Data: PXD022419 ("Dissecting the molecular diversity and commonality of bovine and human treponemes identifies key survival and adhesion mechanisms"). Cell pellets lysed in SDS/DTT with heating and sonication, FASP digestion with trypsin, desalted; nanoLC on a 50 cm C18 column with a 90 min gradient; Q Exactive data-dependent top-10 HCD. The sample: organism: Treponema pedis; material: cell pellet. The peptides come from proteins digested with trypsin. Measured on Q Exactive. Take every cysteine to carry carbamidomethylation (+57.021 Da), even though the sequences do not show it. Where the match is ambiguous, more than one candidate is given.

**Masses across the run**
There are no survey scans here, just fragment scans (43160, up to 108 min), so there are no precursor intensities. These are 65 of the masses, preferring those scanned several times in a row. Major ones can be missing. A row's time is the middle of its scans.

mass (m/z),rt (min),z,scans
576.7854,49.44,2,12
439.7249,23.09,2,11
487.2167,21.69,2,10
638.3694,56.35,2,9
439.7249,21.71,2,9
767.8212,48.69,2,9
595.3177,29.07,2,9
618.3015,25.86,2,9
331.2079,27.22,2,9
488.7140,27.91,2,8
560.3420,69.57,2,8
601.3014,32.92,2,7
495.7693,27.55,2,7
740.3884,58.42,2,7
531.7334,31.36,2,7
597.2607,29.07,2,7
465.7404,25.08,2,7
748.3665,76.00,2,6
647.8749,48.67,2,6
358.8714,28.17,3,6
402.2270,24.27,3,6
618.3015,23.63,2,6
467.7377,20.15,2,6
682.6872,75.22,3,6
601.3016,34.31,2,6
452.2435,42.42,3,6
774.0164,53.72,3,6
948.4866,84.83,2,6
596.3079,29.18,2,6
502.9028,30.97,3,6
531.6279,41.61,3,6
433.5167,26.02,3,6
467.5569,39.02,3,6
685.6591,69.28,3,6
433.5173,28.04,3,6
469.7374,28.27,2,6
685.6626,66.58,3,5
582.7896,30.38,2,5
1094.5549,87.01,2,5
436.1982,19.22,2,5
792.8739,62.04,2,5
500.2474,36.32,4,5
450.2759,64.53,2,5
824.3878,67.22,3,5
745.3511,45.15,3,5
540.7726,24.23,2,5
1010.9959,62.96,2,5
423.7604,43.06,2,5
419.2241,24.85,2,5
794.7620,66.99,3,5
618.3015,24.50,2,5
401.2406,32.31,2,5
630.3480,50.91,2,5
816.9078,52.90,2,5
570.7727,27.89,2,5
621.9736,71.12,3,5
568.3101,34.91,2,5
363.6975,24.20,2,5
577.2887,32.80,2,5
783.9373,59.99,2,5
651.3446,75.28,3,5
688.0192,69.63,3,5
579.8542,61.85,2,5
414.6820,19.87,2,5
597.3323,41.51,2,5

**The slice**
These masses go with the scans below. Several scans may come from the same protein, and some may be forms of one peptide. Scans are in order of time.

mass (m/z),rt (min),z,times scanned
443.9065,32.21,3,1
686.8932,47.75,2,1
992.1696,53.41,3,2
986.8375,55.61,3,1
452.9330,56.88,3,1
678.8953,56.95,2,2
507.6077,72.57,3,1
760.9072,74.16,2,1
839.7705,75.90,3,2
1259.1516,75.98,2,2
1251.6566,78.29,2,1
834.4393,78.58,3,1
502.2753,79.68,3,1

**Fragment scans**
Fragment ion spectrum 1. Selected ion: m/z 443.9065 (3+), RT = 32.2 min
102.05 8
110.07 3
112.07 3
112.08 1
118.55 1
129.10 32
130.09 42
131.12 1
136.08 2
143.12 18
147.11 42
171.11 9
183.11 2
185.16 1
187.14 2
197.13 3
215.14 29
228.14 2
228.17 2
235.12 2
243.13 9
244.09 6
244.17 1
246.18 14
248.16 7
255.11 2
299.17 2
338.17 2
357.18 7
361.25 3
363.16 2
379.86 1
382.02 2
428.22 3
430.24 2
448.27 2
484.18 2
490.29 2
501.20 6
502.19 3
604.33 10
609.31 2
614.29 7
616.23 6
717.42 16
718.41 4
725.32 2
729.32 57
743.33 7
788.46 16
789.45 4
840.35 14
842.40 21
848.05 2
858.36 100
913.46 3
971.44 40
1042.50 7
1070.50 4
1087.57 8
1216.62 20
Peak assignments: y1 147.11, y2 246.18, y7^2 430.24, y9 1087.57, y10 1216.62, b2 243.13, b8 971.44, y1-H2O 129.10, y1-NH3 130.09, y2-H2O 228.17, a2 215.14, int. DRND 501.20, immonium E 102.05
Best match: IELDRNDDIVK
Conf.: 0.99
Probably mixed in: VALNELTK (2+), giving b2 171.11, y2 248.16, y3 361.25, y4 490.29, y5 604.33, y6 717.42, y7 788.46

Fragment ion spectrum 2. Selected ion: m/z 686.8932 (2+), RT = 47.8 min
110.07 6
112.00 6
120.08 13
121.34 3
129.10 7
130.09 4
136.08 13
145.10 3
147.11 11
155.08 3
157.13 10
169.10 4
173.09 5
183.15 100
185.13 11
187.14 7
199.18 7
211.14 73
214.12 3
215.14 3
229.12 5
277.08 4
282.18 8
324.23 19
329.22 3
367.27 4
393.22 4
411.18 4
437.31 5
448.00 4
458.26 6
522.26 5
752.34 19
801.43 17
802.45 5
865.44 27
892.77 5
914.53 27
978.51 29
Peak assignments: y1 147.11, y3 393.22, y4 522.26, y6 752.34, y7 865.44, y8 978.51, b2 185.13, b3 282.18, y1-H2O 129.10, y1-NH3 130.09, y3-CH4SO 329.22, y4-CH4SO 458.26, y7-CH4SO 801.43, y8-CH4SO 914.53, a2 157.13, int. PII 324.23, int. PIII 437.31
Best match: LAPIIITEEM[Oxidation]VK
Conf.: 0.99

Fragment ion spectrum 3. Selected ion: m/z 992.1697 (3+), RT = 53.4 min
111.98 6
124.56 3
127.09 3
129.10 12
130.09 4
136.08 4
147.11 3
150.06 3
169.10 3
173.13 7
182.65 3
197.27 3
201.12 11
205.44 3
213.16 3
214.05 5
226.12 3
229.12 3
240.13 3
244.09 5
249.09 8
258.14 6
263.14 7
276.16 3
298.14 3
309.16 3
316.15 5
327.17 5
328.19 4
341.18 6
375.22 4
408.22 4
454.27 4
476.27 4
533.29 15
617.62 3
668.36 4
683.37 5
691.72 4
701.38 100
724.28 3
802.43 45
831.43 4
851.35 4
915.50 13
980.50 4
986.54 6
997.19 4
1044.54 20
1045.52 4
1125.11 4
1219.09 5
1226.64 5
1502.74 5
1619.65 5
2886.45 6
Peak assignments: y1 147.11, y2 276.16, y3 375.22, y4 476.27, y5 533.29, y7 701.38, y8 802.43, y9 915.50, y10 986.54, y15 1502.74, b2 249.09, b10 1044.54, y1-H2O 129.10, y1-NH3 130.09, y2-H2O 258.14, y7-H2O 683.37, b12-H2O 1226.64, int. PA 169.10, int. IS-CO 173.13, int. IS 201.12, int. VI 213.16, int. PAG 226.12, int. DI 229.12, int. DQ 244.09, int. DIS-H2O 298.14, int. DIS 316.15, int. TPAG 327.17, int. IVD 328.19, int. PGSV 341.18, int. PGSVI 454.27
Best match: TM[Oxidation]KPGSVIVDISIDQGGNCALTPAGTVEK
Conf.: 0.90

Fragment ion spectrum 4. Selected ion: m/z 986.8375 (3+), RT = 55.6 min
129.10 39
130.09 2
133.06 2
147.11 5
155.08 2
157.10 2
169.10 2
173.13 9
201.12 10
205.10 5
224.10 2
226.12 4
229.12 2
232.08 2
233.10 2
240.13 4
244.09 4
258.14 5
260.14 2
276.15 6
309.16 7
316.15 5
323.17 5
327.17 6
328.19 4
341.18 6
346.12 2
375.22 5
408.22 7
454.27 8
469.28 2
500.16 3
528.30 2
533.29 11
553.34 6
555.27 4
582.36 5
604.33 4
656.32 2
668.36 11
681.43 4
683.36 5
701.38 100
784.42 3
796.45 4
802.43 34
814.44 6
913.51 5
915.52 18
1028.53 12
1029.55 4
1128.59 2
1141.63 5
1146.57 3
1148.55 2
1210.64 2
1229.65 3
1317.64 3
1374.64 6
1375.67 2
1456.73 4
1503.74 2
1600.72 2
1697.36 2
Against scan 3, this peptide measures about 16.00 Da lighter. Shared peaks include scan 3's y1, y2, y3, y5, y7, y8 and y9. Moved by the same mass: that scan's b2 to 233.10, b10 to 1028.53.
Peak assignments: y1 147.11, y2 276.15, y3 375.22, y5 533.29, y6 604.33, y7 701.38, y8 802.43, y9 915.52, y11 1146.57, y13 1317.64, y14 1374.64, b2 233.10, b8 814.44, b9 913.51, b10 1028.53, b11 1141.63, y1-H2O 129.10, y1-NH3 130.09, y2-H2O 258.14, y8-H2O 784.42, y11-H2O 1128.59, y16-NH3 1600.72, b7-H2O 683.36, b8-H2O 796.45, b12-H2O 1210.64, a2 205.10, int. PG 155.08, int. PA 169.10, int. IS-CO 173.13, int. IS 201.12, int. PAG 226.12, int. DI 229.12, int. CA 232.08, int. DQ 244.09, int. MK 260.14, int. DIS 316.15, int. TPAG 327.17, int. IVD 328.19, int. PGSV 341.18, int. NCA 346.12, int. PGSVI 454.27, int. PGSVIV 553.34, int. PAGTVE 555.27
Best match: TMKPGSVIVDISIDQGGNCALTPAGTVEK
Conf.: 0.99

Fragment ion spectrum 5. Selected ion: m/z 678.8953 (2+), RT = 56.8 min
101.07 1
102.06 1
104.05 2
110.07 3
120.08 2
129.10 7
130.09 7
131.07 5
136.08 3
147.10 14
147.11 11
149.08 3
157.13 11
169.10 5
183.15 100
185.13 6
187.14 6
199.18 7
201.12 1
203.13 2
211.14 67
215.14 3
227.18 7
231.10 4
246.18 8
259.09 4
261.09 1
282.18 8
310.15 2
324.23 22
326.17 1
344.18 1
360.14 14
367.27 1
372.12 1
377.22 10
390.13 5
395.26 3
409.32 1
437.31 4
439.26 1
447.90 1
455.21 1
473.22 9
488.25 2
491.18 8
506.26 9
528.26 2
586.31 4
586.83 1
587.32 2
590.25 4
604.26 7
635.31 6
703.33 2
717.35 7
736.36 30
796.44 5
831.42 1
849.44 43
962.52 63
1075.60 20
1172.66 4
Relative to scan 2, the neutral mass is about 16.00 Da lighter. Shared peaks include scan 2's b2, b3 and y1. Moved by the same mass: that scan's y3 to 377.22, y4 to 506.26, y6 to 736.36, y7 to 849.44, y8 to 962.52.
Peak assignments: y1 147.11, y2 246.18, y3 377.22, y4 506.26, y5 635.31, y6 736.36, y7 849.44, y8 962.52, y9 1075.60, y10 1172.66, y10^2 586.83, b2 185.13, b3 282.18, b4 395.26, y1-H2O 129.10, y1-NH3 130.09, y4-H2O 488.25, a2 157.13, a4 367.27, int. AP 169.10, int. PI-CO 183.15, int. IT-CO 187.14, int. II-CO 199.18, int. PI 211.14, int. IT 215.14, int. II 227.18, int. TE 231.10, int. EE 259.09, int. EM 261.09, int. PII 324.23, int. ITE-H2O 326.17, int. ITE 344.18, int. TEE 360.14, int. EEM-H2O 372.12, int. EEM 390.13, int. PIII 437.31, int. ITEE 473.22, int. TEEM 491.18, immonium E 102.06, immonium M 104.05
Best match: LAPIIITEEMVK
Conf.: 0.99

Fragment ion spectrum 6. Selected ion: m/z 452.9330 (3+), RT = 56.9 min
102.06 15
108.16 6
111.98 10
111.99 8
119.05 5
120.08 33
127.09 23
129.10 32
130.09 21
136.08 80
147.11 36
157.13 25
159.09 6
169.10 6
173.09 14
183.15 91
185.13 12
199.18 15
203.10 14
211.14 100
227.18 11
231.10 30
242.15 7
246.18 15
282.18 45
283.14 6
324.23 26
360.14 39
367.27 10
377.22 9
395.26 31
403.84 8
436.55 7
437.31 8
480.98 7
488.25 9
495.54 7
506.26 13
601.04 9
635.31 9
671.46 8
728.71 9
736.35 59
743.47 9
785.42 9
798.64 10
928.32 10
Same neutral mass as scan 5, in a different charge state and at about the same time. The peaks in common include that scan's b3, b4, y1, y2, y3, y4, y5 and y6.
Peak assignments: y1 147.11, y2 246.18, y3 377.22, y4 506.26, y5 635.31, y6 736.35, b2 185.13, b3 282.18, b4 395.26, y1-H2O 129.10, y1-NH3 130.09, y4-H2O 488.25, a2 157.13, a4 367.27, int. PII 324.23, int. TEE 360.14, int. PIII 437.31, immonium E 102.06
Best match: LAPIIITEEMVK
Conf.: 0.99

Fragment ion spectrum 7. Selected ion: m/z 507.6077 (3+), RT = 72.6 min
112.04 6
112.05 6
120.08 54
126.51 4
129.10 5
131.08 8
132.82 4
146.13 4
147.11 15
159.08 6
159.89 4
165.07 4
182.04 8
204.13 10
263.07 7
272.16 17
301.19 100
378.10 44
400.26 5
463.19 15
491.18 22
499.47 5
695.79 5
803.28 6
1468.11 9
Peak assignments: y1 147.11, y2 204.13, y3 301.19, y4 400.26, b2 263.07, b3 378.10, b4 491.18, y1-H2O 129.10, a4 463.19, int. SA-CO 131.08, int. SA 159.08, int. LSA 272.16, immonium F 120.08
Best match: DM[Oxidation]DIVFLSALVPGK
Conf.: 0.99

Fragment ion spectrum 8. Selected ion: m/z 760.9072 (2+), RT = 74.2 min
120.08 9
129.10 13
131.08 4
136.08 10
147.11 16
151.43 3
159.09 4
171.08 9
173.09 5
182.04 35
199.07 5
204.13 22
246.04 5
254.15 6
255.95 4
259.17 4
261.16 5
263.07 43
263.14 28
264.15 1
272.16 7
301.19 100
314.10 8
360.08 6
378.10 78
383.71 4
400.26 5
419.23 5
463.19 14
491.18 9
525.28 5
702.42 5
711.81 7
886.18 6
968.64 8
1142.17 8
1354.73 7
Same neutral mass as scan 7, at another charge, but 2 min later. The peaks in common include scan 7's b2, b3, b4, y1, y2, y3 and y4.
Peak assignments: y1 147.11, y2 204.13, y3 301.19, y4 400.26, b2 263.07, b3 378.10, b4 491.18, y1-H2O 129.10, b2-CH4SO 199.07, b3-CH4SO 314.10, b3-H2O 360.08, a4 463.19, int. VPG 254.15, int. FL 261.16, int. LSA 272.16, int. FLSA 419.23, immonium F 120.08
Best match: DM[Oxidation]DIVFLSALVPGK
Conf.: 0.99

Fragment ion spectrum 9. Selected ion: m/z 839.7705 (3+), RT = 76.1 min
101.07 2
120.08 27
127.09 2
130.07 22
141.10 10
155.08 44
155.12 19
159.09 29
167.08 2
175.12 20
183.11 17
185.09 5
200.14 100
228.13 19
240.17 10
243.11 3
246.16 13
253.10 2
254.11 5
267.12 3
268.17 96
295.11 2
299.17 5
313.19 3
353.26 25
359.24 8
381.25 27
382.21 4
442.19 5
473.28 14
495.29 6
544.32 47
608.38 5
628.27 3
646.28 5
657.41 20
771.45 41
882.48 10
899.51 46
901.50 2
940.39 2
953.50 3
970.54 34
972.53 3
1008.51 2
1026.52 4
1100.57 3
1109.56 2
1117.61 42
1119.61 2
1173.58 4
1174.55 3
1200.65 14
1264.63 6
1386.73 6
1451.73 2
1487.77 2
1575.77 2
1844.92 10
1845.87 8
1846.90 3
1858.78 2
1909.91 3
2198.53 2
Peak assignments: y1 175.12, y2 246.16, y3 359.24, y4 473.28, y5 544.32, y6 657.41, y7 771.45, y8 899.51, y9 970.54, y10 1117.61, y17 1909.91, b2 228.13, b4 382.21, b5 495.29, b6 608.38, y8-NH3 882.48, y11-CH4SO 1200.65, y12-CH4SO 1386.73, y13-CH4SO 1487.77, a2 200.14, int. PG-CO 127.09, int. PG 155.08, int. PS-H2O 167.08, int. PS 185.09, int. QN 243.11, int. M[Oxidation]F-CO 267.12, int. IPG 268.17, int. M[Oxidation]F 295.11, int. NIA 299.17, int. IPGL 381.25, int. PSSSTW 646.28, immonium Q 101.07, immonium F 120.08, immonium W 159.09
Best match: NIPGLLPSSSTWM[Oxidation]FAQNIANLAR
Conf.: 0.99

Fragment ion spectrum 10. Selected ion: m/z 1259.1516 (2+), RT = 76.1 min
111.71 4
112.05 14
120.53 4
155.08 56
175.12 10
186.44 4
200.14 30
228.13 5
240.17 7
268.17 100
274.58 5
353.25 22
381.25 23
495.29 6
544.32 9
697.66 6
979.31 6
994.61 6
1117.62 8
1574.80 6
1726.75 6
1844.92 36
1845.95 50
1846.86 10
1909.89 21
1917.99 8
Same neutral mass as scan 9, in a different charge state and at about the same time. Recurring here: that scan's b2, b5, y1, y5 and y10.
Peak assignments: y1 175.12, y5 544.32, y10 1117.62, b2 228.13, b5 495.29, y14-CH4SO 1574.80, a2 200.14
Best match: NIPGLLPSSSTWM[Oxidation]FAQNIANLAR
Conf.: 0.90

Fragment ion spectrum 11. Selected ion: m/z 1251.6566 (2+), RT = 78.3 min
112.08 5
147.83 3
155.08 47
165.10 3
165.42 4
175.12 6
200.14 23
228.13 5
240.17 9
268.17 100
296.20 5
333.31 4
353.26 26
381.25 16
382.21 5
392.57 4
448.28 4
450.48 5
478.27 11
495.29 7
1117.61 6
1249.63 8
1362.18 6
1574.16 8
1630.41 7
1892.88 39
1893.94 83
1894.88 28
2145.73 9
Peak assignments: y1 175.12, y10 1117.61, y17 1893.94, b2 228.13, b4 382.21, b5 495.29, b5-NH3 478.27, a2 200.14, int. IPG 268.17, int. IPGL 381.25
Best match: NIPGLLPSSSTWMFAQNIANLAR selected as M+1
Conf.: 0.90

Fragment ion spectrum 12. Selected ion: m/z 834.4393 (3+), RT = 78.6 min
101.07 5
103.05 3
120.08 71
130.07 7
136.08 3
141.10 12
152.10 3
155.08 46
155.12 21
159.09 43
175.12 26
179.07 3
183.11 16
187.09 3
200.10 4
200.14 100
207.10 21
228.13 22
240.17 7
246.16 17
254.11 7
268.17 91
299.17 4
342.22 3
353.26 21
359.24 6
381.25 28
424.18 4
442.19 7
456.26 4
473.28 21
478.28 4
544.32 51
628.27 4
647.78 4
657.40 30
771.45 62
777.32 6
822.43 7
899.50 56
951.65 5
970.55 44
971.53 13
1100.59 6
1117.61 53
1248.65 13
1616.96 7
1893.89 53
Relative to scan 10, this peptide measures about 15.99 Da lighter. The peaks in common include scan 10's b2, y1, y5 and y10.
Peak assignments: y1 175.12, y2 246.16, y3 359.24, y4 473.28, y5 544.32, y6 657.40, y7 771.45, y8 899.50, y9 970.55, y10 1117.61, y11 1248.65, b2 228.13, y3-NH3 342.22, y4-NH3 456.26, y10-NH3 1100.59, a2 200.14, int. PG 155.08, int. AQ 200.10, int. IPG 268.17, int. NIA 299.17, int. IPGL 381.25, immonium Q 101.07, immonium F 120.08, immonium W 159.09
Best match: NIPGLLPSSSTWMFAQNIANLAR
Conf.: 0.99

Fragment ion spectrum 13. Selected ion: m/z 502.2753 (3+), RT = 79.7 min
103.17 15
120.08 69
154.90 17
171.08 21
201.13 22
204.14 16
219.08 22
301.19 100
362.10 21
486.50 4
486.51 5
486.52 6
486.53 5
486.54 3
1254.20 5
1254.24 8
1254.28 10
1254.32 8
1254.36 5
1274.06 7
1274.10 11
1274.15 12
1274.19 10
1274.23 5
Compared with scan 8, this peptide measures about 16.00 Da lighter. The peaks in common include that scan's y2 and y3. Moved by the same mass: scan 8's b3 to 362.10.
Peak assignments: y2 204.14, y3 301.19, b3 362.10, a2 219.08, int. LS 201.13, immonium F 120.08
Best match: DMDIVFLSALVPGK
Conf.: 0.60
Other candidates: something else (confidence 0.40)

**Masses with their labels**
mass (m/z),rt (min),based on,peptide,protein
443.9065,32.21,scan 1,IELDRNDDIVK,proton-translocating NAD(P)(+) transhydrogenase (S5ZNP3)
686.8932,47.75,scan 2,LAPIIITEEM[Oxidation]VK,proton-translocating NAD(P)(+) transhydrogenase (S5ZNP3)
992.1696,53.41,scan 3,TM[Oxidation]KPGSVIVDISIDQGGNCALTPAGTVEK,proton-translocating NAD(P)(+) transhydrogenase (S5ZNP3)
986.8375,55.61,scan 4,TMKPGSVIVDISIDQGGNCALTPAGTVEK,proton-translocating NAD(P)(+) transhydrogenase (S5ZNP3)
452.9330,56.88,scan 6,LAPIIITEEMVK,proton-translocating NAD(P)(+) transhydrogenase (S5ZNP3)
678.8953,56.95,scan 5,LAPIIITEEMVK,proton-translocating NAD(P)(+) transhydrogenase (S5ZNP3)
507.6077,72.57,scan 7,DM[Oxidation]DIVFLSALVPGK,proton-translocating NAD(P)(+) transhydrogenase (S5ZNP3)
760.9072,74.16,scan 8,DM[Oxidation]DIVFLSALVPGK,proton-translocating NAD(P)(+) transhydrogenase (S5ZNP3)
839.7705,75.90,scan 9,NIPGLLPSSSTWM[Oxidation]FAQNIANLAR,proton-translocating NAD(P)(+) transhydrogenase (S5ZNP3)
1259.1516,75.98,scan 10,NIPGLLPSSSTWM[Oxidation]FAQNIANLAR,proton-translocating NAD(P)(+) transhydrogenase (S5ZNP3)
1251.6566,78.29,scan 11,NIPGLLPSSSTWMFAQNIANLAR selected as M+1,proton-translocating NAD(P)(+) transhydrogenase (S5ZNP3)
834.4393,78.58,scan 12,NIPGLLPSSSTWMFAQNIANLAR,proton-translocating NAD(P)(+) transhydrogenase (S5ZNP3)
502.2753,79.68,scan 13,DMDIVFLSALVPGK (uncertain),"proton-translocating NAD(P)(+) transhydrogenase (S5ZNP3), if the peptide is right"

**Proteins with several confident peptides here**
- Scans 1, 2, 3, 4, 5, 6, 7, 8, 9, 10, 11 and 12: 5 peptides of proton-translocating NAD(P)(+) transhydrogenase (TPE_1738, S5ZNP3, Treponema pedis). These scans cover residues 250-304, 315-337 and 345-355 of its 376 residues. Scan 13 may belong here too.